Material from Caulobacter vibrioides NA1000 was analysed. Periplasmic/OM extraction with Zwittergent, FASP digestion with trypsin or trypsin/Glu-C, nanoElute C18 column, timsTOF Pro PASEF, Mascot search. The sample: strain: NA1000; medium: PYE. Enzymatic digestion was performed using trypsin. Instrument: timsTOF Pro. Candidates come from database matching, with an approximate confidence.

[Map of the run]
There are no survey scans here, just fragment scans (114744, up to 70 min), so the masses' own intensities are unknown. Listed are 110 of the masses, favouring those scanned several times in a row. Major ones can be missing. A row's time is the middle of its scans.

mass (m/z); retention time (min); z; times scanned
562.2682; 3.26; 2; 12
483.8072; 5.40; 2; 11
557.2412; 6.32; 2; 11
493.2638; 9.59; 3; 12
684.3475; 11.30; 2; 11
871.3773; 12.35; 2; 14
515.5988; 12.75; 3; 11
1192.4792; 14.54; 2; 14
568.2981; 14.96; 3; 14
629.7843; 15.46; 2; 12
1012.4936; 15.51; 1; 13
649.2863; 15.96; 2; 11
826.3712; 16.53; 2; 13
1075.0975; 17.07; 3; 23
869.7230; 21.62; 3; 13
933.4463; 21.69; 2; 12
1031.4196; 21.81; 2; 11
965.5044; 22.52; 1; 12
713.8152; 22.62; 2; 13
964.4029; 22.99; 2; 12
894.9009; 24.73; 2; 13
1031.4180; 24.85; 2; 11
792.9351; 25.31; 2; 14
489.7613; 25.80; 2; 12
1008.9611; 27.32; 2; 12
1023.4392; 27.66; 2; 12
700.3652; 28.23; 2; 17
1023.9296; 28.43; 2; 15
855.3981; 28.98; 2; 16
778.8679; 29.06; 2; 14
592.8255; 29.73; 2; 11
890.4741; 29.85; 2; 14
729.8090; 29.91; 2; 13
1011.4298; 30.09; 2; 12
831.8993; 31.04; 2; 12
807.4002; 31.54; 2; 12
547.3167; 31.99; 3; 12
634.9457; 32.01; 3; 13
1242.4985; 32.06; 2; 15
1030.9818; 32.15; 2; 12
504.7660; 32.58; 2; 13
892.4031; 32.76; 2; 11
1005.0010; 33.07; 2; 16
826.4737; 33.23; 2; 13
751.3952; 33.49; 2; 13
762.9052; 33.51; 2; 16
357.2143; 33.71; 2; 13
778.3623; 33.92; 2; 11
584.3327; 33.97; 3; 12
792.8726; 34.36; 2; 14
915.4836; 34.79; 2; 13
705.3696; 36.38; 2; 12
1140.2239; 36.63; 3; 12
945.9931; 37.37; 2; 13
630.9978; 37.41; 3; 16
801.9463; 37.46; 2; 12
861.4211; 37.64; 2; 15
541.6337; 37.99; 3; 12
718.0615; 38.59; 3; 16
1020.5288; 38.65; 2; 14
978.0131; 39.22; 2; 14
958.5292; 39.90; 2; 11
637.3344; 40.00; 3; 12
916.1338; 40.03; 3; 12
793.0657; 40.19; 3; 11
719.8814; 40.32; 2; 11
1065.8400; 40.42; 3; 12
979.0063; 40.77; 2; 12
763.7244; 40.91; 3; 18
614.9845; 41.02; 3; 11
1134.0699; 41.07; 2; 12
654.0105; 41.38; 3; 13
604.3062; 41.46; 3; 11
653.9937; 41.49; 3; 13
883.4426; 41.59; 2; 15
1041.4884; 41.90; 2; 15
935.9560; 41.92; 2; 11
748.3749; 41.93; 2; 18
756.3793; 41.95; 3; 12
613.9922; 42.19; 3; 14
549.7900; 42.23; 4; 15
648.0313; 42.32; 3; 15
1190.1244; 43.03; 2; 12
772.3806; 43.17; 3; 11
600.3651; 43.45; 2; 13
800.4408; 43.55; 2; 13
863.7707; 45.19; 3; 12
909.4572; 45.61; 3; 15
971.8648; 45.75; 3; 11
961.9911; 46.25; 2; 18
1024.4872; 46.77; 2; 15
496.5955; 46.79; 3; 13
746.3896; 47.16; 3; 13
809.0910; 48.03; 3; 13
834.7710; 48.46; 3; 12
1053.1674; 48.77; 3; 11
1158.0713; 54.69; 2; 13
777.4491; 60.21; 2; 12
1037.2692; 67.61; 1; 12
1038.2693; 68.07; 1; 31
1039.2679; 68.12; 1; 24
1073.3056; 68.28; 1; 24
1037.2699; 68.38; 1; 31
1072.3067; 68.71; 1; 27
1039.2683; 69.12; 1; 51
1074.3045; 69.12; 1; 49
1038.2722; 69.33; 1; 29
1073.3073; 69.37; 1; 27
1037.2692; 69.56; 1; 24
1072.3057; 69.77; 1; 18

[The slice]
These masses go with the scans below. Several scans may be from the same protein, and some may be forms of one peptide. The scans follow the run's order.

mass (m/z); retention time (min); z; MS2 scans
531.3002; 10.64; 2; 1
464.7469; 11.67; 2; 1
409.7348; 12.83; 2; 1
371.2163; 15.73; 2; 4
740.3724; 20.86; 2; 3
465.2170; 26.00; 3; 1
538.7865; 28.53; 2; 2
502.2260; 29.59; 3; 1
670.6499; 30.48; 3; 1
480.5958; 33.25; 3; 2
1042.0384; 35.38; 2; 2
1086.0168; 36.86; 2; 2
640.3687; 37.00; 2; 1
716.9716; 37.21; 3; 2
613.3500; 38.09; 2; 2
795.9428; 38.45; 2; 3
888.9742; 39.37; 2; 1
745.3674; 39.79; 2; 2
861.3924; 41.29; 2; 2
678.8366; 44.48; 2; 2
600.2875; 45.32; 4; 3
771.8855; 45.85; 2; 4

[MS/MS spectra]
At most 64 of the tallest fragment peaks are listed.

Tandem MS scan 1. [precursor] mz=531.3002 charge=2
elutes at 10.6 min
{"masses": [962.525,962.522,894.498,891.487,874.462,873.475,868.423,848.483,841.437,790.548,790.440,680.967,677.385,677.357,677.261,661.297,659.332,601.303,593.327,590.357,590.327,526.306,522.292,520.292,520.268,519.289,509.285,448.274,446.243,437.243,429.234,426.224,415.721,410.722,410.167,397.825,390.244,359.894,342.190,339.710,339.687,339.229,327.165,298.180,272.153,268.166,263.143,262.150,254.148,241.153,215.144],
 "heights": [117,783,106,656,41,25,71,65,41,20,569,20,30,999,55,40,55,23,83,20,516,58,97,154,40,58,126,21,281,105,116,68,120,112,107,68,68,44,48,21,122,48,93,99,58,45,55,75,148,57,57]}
Assignment: VATISAEKSR
How sure: 99%
Protein: Beta sliding clamp (dnaN, B8GXP6)
Matched peaks: 254.148 is b3-H2O; 262.150 is y2; 390.244 is y3; 437.243 is y8-H2O^2+; 446.243 is y8^2+; 519.289 is y4; 522.292 is prec-H2O^2+; 590.327 is y5; 677.357 is y6; 790.440 is y7; 873.475 is y8-H2O; 874.462 is y8-NH3; 891.487 is y8; 962.525 is y9

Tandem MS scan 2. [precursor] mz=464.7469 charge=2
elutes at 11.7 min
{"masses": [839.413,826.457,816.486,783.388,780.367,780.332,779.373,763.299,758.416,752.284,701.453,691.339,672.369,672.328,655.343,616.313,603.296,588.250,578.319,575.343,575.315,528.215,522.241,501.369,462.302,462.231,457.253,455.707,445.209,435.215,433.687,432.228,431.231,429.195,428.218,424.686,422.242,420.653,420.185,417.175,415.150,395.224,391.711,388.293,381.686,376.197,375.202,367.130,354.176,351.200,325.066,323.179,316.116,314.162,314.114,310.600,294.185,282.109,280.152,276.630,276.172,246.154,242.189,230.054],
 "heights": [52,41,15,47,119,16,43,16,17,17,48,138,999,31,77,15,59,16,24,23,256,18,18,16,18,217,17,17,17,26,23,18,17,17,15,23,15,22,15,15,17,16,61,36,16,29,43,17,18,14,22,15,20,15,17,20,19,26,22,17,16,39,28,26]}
Assignment: AGQPISEAR
How sure: 99%
Protein: 3-isopropylmalate dehydratase large subunit (leuC, B8GY66)
Matched peaks: 246.154 is y2; 354.176 is b4; 375.202 is y3; 391.711 is y7-H2O^2+; 445.209 is y4-NH3; 462.231 is y4; 575.315 is y5; 655.343 is y6-NH3; 672.369 is y6; 783.388 is y7-NH3

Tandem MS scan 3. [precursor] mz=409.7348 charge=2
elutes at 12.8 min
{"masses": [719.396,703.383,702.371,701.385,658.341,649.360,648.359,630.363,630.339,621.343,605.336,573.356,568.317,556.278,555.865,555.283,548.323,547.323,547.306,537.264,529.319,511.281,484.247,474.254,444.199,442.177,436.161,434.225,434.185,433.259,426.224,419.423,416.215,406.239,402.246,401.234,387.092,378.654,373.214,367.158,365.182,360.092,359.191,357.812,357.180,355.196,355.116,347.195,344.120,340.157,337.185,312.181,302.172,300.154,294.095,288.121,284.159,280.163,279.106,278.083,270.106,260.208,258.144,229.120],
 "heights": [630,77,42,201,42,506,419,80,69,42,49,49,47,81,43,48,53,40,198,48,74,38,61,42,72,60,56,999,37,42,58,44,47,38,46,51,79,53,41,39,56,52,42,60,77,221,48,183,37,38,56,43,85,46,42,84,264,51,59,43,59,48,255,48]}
Relative to scan 1, the neutral mass is about 243.13 Da lighter. Moved by the same mass: scan 1's y5 to 347.195 (y3 here), y6 to 434.225 (y4 here), y7 to 547.306 (y5 here), y8 to 648.359 (y6 here), y9 to 719.396 (y7 here).
Assignment: VATISAEK
How sure: 99%
Protein: Beta sliding clamp (dnaN, B8GXP6)
Matched peaks: 258.144 is y2-H2O; 284.159 is int TIS-H2O; 288.121 is int SAE; 302.172 is int TIS; 347.195 is y3; 416.215 is y4-H2O; 434.225 is y4; 547.306 is y5; 630.339 is y6-H2O; 648.359 is y6; 701.385 is y7-H2O; 702.371 is y7-NH3; 719.396 is y7

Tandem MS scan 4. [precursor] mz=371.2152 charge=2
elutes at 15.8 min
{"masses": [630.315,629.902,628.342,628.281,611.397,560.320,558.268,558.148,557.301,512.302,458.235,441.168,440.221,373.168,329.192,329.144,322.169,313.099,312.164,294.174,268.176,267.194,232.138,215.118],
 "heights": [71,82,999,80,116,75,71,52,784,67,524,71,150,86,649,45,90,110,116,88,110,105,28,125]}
Assignment: LAVEPGR
How sure: 99%
Protein: Beta sliding clamp (dnaN, B8GXP6)
Matched peaks: 232.138 is y2; 312.164 is y3-NH3; 329.192 is y3; 440.221 is y4-H2O; 458.235 is y4; 557.301 is y5; 628.342 is y6

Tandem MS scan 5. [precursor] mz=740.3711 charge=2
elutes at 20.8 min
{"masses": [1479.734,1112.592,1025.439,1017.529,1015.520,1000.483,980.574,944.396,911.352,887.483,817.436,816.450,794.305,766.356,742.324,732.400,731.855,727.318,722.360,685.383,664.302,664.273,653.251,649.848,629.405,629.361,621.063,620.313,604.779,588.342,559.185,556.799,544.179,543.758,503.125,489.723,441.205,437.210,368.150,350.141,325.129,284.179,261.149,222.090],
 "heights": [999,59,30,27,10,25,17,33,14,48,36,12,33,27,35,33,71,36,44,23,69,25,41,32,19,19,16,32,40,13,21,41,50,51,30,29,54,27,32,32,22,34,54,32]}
Assignment: ETHPQAPLNPYGR
How sure: 90%
Protein: UDP-glucose 4-epimerase (CCNA_00090, A0A0H3C4G6)
Matched peaks: 350.141 is b3-H2O; 368.150 is b3; 556.799 is y10^2+; 664.302 is b6; 731.855 is prec-NH3^2+; 816.450 is y7; 887.483 is y8; 1015.520 is y9; 1112.592 is y10; 1479.734 is prec

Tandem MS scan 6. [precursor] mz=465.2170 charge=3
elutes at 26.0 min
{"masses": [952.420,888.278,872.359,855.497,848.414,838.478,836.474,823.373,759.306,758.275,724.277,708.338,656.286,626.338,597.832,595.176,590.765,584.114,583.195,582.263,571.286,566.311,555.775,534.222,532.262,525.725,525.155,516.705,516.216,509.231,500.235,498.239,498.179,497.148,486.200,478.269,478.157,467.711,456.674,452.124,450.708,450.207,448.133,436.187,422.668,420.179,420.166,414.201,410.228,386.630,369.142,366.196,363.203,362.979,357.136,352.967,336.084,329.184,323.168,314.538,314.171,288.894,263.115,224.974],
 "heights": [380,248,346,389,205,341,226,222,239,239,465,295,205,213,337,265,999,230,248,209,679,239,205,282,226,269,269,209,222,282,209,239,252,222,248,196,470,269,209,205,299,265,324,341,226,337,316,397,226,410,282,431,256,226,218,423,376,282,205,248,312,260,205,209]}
Assignment: GGVLDEDHNFYK
How sure: 80%
Protein: Chemotaxis motA protein (motA, A0A0H3C5K4), if the peptide is right
Matched peaks: 467.711 is y7-H2O^2+; 534.222 is y8^2+; 571.286 is y4; 582.263 is y9-NH3^2+; 590.765 is y9^2+; 708.338 is y5; 823.373 is b8; 952.420 is y7

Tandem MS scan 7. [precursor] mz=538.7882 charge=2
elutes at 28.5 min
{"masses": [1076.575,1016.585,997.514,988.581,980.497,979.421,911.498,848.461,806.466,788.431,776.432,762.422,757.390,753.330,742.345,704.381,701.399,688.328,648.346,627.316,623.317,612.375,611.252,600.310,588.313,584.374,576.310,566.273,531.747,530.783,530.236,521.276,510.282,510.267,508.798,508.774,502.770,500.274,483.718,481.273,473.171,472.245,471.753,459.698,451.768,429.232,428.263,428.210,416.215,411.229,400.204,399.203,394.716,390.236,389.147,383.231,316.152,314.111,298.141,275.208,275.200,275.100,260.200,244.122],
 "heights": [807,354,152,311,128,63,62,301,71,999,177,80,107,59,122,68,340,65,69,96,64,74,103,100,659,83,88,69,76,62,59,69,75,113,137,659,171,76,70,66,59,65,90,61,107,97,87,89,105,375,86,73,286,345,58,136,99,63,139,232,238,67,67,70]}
Assignment: unknown

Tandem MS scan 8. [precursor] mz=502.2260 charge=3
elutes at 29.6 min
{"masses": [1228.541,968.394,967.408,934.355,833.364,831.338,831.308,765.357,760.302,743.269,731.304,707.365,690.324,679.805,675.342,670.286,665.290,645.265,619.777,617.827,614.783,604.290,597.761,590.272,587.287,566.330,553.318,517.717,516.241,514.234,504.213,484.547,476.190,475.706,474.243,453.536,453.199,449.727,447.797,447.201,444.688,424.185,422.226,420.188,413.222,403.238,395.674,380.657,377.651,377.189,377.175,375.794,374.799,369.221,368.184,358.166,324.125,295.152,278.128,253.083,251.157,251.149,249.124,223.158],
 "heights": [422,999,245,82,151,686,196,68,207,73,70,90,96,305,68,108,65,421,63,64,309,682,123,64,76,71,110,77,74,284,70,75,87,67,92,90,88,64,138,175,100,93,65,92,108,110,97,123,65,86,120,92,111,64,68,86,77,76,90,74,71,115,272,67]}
Assignment: FEFLHADMHSDR
How sure: 99%
Protein: Methyltransferase (CCNA_01978, A0A0H3C980)
Matched peaks: 249.124 is a2; 251.149 is int LH; 377.175 is y3; 380.657 is y6^2+; 424.185 is b3; 453.199 is y11^3+; 453.536 is y11^3+ 13C; 476.190 is y8-NH3^2+; 514.234 is y4; 614.783 is y10^2+; 645.265 is y5; 670.286 is y11-H2O^2+; 743.269 is y6-NH3; 760.302 is y6; 831.338 is y7; 968.394 is y8; 1228.541 is y10

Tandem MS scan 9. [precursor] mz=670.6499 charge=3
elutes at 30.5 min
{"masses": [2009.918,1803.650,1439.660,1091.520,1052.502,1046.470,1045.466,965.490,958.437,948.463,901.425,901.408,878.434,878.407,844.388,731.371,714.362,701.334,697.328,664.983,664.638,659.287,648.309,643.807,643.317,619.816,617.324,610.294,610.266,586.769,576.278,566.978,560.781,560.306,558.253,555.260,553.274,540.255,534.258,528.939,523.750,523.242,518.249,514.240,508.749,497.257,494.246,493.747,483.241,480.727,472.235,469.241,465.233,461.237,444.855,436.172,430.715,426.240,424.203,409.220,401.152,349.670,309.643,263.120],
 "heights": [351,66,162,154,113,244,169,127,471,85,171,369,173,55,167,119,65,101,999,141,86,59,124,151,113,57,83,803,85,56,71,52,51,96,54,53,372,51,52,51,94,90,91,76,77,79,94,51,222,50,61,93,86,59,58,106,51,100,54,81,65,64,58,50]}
Assignment: unknown

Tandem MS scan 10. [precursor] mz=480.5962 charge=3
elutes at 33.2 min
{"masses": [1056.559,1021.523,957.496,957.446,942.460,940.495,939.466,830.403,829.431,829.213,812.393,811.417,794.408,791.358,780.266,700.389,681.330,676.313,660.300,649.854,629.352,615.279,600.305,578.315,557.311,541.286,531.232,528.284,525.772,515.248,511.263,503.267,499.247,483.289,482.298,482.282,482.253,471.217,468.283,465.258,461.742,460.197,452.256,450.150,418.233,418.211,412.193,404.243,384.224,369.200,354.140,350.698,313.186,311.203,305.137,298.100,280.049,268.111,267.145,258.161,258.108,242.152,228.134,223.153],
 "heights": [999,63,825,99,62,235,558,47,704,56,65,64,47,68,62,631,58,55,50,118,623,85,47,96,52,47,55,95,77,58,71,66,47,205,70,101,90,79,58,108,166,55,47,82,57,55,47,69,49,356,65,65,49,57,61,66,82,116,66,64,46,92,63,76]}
Assignment: AAAAVVQEAFLHGR
How sure: 99%
Protein: 3-isopropylmalate dehydratase large subunit (leuC, B8GY66)
Matched peaks: 228.134 is int VQ; 242.152 is int AAV; 258.108 is int QE; 267.145 is b4-H2O; 313.186 is int AAAV; 350.698 is y6^2+; 369.200 is y3; 384.224 is b5; 465.258 is y4-NH3; 482.282 is y4; 483.289 is b6; 578.315 is y10^2+; 629.352 is y5; 700.389 is y6; 794.408 is b9-NH3; 829.431 is y7; 940.495 is b10-H2O; 957.496 is y8; 1056.559 is y9

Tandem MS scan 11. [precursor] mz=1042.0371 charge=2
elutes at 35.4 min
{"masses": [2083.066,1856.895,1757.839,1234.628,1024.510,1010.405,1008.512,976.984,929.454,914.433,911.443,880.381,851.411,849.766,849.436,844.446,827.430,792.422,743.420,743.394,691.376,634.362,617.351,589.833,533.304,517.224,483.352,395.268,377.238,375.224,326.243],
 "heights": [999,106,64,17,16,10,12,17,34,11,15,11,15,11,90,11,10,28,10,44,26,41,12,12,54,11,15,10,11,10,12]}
Assignment: LLVGGSSETYNLGTGTGTTVR
How sure: 90%
Protein: UDP-glucose 4-epimerase (CCNA_00090, A0A0H3C4G6)
Matched peaks: 326.243 is b3; 533.304 is y5; 634.362 is y6; 691.376 is y7; 743.394 is b8; 792.422 is y8; 844.446 is b9; 849.436 is y9; 976.984 is y20-NH3^2+; 1234.628 is b12; 1757.839 is y18; 1856.895 is y19; 2083.066 is prec

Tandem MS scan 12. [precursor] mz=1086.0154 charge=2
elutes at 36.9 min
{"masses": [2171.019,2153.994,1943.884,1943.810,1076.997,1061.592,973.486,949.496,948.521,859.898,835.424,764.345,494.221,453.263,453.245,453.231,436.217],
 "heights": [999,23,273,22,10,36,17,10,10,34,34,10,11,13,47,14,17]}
Assignment: LNPQPGEVIIDC(cam)AGGTGDMAR
How sure: 90%
Protein: Ubiquinone/menaquinone biosynthesis C-methyltransferase UbiE (ubiE, B8GVY5)
Matched peaks: 436.217 is b4-NH3; 453.245 is b4; 764.345 is y8; 835.424 is b8; 859.898 is y17^2+; 948.521 is b9; 1061.592 is b10; 1076.997 is prec-H2O^2+; 1943.884 is y19; 2171.019 is prec

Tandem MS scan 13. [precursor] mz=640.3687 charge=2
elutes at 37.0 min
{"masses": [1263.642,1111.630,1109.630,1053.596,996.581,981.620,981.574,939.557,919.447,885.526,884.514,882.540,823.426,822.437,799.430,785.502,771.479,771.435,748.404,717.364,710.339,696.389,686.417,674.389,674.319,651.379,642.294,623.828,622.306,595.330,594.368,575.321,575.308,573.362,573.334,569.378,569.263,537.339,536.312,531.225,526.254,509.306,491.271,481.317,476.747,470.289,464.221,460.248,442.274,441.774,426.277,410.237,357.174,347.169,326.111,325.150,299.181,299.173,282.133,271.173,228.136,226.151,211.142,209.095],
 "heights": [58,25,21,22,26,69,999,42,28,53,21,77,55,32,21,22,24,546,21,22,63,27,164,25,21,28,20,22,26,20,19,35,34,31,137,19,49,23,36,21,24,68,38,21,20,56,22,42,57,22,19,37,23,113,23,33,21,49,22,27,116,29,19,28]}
Assignment: VAGAPLPVEIASR
How sure: 99%
Protein: UDP-glucose 4-epimerase (CCNA_00090, A0A0H3C4G6)
Matched peaks: 211.142 is int PL; 228.136 is b3; 299.173 is b4; 481.317 is a6; 509.306 is b6; 536.312 is int PLPVE; 575.321 is y5; 674.389 is y6; 771.435 is y7; 884.514 is y8; 981.574 is y9; 1109.630 is y11

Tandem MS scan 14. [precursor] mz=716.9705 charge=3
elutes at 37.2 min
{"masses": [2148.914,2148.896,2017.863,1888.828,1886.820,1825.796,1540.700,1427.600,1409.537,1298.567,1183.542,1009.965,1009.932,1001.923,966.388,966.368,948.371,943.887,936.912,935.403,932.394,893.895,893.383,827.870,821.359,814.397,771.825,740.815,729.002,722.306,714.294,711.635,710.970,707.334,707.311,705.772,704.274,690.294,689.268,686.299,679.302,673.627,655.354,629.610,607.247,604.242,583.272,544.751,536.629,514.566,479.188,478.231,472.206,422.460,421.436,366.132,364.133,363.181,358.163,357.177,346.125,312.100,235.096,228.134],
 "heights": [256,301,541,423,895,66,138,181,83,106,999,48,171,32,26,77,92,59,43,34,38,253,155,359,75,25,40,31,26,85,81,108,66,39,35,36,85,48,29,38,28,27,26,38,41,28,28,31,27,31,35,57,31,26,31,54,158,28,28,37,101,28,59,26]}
Assignment: MMTMNLEDPHQVEDAMEK
How sure: 99%
Protein: Chemotaxis motA protein (motA, A0A0H3C5K4)
Matched peaks: 228.134 is int NL; 235.096 is a2; 346.125 is b3-H2O; 357.177 is int NLE; 358.163 is int LED; 364.133 is b3; 472.206 is int NLED; 478.231 is y4; 479.188 is int EDPH; 583.272 is y10-H2O^2+; 629.610 is y16^3+; 710.970 is prec-H2O^3+; 722.306 is b6; 821.359 is y7; 827.870 is y14^2+; 893.383 is y15^2+; 932.394 is y8-NH3; 935.403 is y16-NH3^2+; 948.371 is b8-H2O; 966.368 is b8; 1001.923 is b17^2+; 1183.542 is y10; 1298.567 is y11; 1427.600 is b12; 1540.700 is y13; 1886.820 is y16; 2017.863 is y17; 2148.896 is prec

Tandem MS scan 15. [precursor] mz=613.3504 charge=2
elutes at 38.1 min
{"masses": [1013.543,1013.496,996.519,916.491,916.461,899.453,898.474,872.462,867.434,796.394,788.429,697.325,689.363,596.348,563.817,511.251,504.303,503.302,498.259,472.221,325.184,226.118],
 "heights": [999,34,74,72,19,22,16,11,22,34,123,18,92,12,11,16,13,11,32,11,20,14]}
Assignment: VIPQVGEWVAK
How sure: 99%
Protein: Ubiquinone/menaquinone biosynthesis C-methyltransferase UbiE (ubiE, B8GVY5)
Matched peaks: 226.118 is int PQ; 472.221 is int VGEW; 503.302 is y4; 511.251 is int PQVGE; 563.817 is y10^2+; 689.363 is y6; 788.429 is y7; 898.474 is y8-H2O; 916.491 is y8; 996.519 is y9-NH3; 1013.543 is y9

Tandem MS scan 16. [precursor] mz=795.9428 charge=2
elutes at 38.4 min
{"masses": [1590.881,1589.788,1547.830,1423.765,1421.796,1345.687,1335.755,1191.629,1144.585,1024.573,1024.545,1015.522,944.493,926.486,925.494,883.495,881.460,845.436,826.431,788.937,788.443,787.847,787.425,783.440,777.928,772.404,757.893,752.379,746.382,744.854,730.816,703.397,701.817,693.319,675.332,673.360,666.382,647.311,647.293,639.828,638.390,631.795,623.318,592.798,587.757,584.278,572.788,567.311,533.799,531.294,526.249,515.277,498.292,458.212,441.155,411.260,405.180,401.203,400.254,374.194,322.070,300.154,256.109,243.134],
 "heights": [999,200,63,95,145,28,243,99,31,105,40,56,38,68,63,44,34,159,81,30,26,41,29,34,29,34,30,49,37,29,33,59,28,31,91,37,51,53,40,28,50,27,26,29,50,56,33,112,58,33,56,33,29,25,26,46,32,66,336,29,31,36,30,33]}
Assignment: PASPTLVVDPVDPGVK
How sure: 80%
Protein: Beta sliding clamp (dnaN, B8GXP6), if the peptide is right
Matched peaks: 400.254 is y4; 411.260 is int PTLV; 515.277 is y5; 567.311 is b6; 638.390 is a7; 666.382 is b7; 787.425 is prec-NH3^2+; 826.431 is y8; 925.494 is y9; 1024.573 is y10; 1191.629 is b12; 1335.755 is y13; 1345.687 is b14; 1590.881 is prec

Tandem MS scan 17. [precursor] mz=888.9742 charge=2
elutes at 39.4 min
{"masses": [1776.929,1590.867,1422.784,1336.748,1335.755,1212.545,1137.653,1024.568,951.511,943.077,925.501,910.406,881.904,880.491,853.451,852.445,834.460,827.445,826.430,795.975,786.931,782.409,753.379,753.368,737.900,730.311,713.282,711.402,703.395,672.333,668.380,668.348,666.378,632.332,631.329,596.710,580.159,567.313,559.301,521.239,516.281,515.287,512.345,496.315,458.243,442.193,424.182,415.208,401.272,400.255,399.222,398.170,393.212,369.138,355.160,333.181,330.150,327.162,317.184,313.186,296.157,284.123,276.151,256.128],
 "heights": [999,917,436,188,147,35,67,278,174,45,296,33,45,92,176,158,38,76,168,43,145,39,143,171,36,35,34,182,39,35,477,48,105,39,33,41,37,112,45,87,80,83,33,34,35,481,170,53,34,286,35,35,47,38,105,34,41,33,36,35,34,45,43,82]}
Assignment: ADPASPTLVVDPVDPGVK
How sure: 99%
Protein: Beta sliding clamp (dnaN, B8GXP6)
Matched peaks: 256.128 is a3; 284.123 is b3; 355.160 is b4; 399.222 is int SPTL; 400.255 is y4; 424.182 is b5-H2O; 442.193 is b5; 515.287 is y5; 521.239 is b6-H2O; 567.313 is int PASPTL; 668.380 is y13^2+; 711.402 is y7; 753.379 is b8; 786.931 is y16-H2O^2+; 826.430 is y8; 852.445 is b9; 853.451 is y17^2+; 925.501 is y9; 951.511 is b10; 1024.568 is y10; 1137.653 is y11; 1335.755 is y13; 1336.748 is y13 13C; 1422.784 is y14; 1590.867 is y16; 1776.929 is prec

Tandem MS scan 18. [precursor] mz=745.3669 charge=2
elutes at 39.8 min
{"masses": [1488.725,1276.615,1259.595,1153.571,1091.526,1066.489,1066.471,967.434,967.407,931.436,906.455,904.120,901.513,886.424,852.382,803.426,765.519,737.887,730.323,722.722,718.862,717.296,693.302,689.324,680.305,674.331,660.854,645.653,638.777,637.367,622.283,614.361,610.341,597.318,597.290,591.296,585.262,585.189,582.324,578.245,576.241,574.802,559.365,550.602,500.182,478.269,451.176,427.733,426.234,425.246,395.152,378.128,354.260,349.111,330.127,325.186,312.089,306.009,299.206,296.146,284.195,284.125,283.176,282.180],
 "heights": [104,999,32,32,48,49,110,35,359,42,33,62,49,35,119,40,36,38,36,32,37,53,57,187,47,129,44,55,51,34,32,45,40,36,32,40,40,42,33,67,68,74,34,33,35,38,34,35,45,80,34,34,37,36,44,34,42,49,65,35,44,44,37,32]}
Assignment: AAAPLVDYLDDNGR
How sure: 99%
Protein: Methyltransferase (CCNA_01978, A0A0H3C980)
Matched peaks: 282.180 is int APL; 576.241 is y5; 674.331 is y12^2+; 689.324 is y6; 852.382 is y7; 967.407 is y8; 1066.471 is y9; 1259.595 is y11-NH3; 1276.615 is y11

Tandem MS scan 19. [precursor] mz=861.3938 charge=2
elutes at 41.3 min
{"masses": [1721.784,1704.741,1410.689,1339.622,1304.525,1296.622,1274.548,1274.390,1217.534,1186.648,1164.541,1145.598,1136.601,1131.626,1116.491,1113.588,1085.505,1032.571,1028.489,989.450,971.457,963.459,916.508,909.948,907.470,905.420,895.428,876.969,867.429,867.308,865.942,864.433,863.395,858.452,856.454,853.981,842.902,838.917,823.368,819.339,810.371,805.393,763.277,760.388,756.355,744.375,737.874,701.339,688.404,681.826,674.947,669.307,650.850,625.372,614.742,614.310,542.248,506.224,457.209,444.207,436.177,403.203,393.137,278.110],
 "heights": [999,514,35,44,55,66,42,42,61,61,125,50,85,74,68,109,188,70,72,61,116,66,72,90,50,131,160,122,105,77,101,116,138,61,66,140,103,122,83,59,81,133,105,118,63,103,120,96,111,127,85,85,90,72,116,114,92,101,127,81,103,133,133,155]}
Assignment: NYDIMNDLMSGGVHR
How sure: 90%
Protein: Ubiquinone/menaquinone biosynthesis C-methyltransferase UbiE (ubiE, B8GVY5)
Matched peaks: 278.110 is b2; 393.137 is b3; 506.224 is b4; 856.454 is y8; 971.457 is y9; 1085.505 is y10

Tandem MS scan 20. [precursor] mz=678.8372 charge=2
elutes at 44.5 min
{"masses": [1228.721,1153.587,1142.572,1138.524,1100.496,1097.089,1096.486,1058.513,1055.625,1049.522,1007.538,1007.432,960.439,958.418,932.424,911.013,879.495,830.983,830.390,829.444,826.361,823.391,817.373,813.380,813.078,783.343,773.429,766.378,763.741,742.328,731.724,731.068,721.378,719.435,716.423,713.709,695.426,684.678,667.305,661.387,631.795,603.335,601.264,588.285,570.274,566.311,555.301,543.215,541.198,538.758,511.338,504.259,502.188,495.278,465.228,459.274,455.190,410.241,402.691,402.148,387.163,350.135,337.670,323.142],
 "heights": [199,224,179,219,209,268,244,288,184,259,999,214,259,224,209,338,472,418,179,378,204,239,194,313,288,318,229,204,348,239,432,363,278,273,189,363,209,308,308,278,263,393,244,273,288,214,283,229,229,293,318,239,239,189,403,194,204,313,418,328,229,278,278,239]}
Assignment: DAYQYLVESIR
How sure: 90%
Protein: Ubiquinone/menaquinone biosynthesis C-methyltransferase UbiE (ubiE, B8GVY5)
Matched peaks: 350.135 is b3; 495.278 is y8-H2O^2+; 603.335 is y5; 716.423 is y6; 879.495 is y7; 1007.538 is y8; 1153.587 is y9-NH3

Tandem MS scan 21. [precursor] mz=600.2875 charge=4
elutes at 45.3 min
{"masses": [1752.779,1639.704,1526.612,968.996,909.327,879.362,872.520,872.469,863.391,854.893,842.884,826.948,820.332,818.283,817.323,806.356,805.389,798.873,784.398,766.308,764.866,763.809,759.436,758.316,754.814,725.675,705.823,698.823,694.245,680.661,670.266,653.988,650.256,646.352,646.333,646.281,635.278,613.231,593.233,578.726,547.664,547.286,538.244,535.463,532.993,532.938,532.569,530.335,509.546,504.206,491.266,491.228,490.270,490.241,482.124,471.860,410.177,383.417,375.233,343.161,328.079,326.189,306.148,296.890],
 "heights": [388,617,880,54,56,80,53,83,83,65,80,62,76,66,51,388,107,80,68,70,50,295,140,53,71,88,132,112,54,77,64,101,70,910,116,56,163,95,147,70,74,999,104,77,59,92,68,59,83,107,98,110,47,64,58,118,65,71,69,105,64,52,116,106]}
Assignment: not identified

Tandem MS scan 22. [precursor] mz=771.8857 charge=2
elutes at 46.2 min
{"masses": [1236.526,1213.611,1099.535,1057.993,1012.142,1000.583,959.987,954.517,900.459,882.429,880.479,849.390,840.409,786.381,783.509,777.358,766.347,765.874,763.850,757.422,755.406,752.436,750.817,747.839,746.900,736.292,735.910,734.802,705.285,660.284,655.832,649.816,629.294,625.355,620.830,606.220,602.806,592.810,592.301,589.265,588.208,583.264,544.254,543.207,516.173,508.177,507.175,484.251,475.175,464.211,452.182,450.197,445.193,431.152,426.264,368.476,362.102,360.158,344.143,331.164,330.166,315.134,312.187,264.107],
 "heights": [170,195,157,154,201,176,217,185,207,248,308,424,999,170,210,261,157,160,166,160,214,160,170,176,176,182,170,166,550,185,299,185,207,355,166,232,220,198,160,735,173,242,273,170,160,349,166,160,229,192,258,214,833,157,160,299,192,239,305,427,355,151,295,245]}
Assignment: FADPASPTLVVDPVD
How sure: 80%
Protein: Beta sliding clamp (dnaN, B8GXP6), if the peptide is right
Matched peaks: 330.166 is y3; 445.193 is y4; 544.254 is y5; 589.265 is b6; 882.429 is b9-H2O; 900.459 is b9; 954.517 is y9; 1213.611 is b12

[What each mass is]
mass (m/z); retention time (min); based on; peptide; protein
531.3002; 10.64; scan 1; VATISAEKSR; dnaN
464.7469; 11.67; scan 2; AGQPISEAR; leuC
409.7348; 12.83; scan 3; VATISAEK; dnaN
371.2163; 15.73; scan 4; LAVEPGR; dnaN
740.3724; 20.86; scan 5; ETHPQAPLNPYGR; UDP-glucose 4-epimerase (A0A0H3C4G6)
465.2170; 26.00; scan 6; GGVLDEDHNFYK (uncertain); motA, if the peptide is right
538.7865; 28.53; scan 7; unlabelled; -
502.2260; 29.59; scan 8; FEFLHADMHSDR; Methyltransferase (A0A0H3C980)
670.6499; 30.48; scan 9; unlabelled; -
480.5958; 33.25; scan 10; AAAAVVQEAFLHGR; leuC
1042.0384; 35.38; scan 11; LLVGGSSETYNLGTGTGTTVR; UDP-glucose 4-epimerase (A0A0H3C4G6)
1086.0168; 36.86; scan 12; LNPQPGEVIIDC(cam)AGGTGDMAR; ubiE
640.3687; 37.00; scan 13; VAGAPLPVEIASR; UDP-glucose 4-epimerase (A0A0H3C4G6)
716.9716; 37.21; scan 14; MMTMNLEDPHQVEDAMEK; motA
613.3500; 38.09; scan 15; VIPQVGEWVAK; ubiE
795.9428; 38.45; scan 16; PASPTLVVDPVDPGVK (uncertain); dnaN, if the peptide is right
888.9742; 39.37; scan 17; ADPASPTLVVDPVDPGVK; dnaN
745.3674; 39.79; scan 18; AAAPLVDYLDDNGR; Methyltransferase (A0A0H3C980)
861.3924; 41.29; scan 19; NYDIMNDLMSGGVHR; ubiE
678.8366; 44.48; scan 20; DAYQYLVESIR; ubiE
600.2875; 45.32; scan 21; unlabelled; -
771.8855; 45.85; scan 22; FADPASPTLVVDPVD (uncertain); dnaN, if the peptide is right

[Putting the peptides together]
- Scans 1, 3, 4 and 17: 4 peptides of Beta sliding clamp (dnaN, B8GXP6). These scans cover residues 276-285, 289-295 and 347-364 of its 372 residues. Scans 16 and 22 may belong here too.
- Scans 2 and 10: 2 peptides of 3-isopropylmalate dehydratase large subunit (leuC, B8GY66). These scans cover residues 333-341 and 360-373 of its 479 residues.
- Scans 5, 11 and 13: 3 peptides of UDP-glucose 4-epimerase (CCNA_00090, A0A0H3C4G6). These scans cover residues 131-143, 240-260 and 269-281 of its 327 residues.
- Scans 8 and 18: 2 peptides of Methyltransferase (CCNA_01978, A0A0H3C980). These scans cover residues 93-106 and 131-142 of its 283 residues.
- Scans 12, 15, 19 and 20: 4 peptides of Ubiquinone/menaquinone biosynthesis C-methyltransferase UbiE (ubiE, B8GVY5). These scans cover residues 32-46, 56-76, 191-201 and 204-214 of its 252 residues.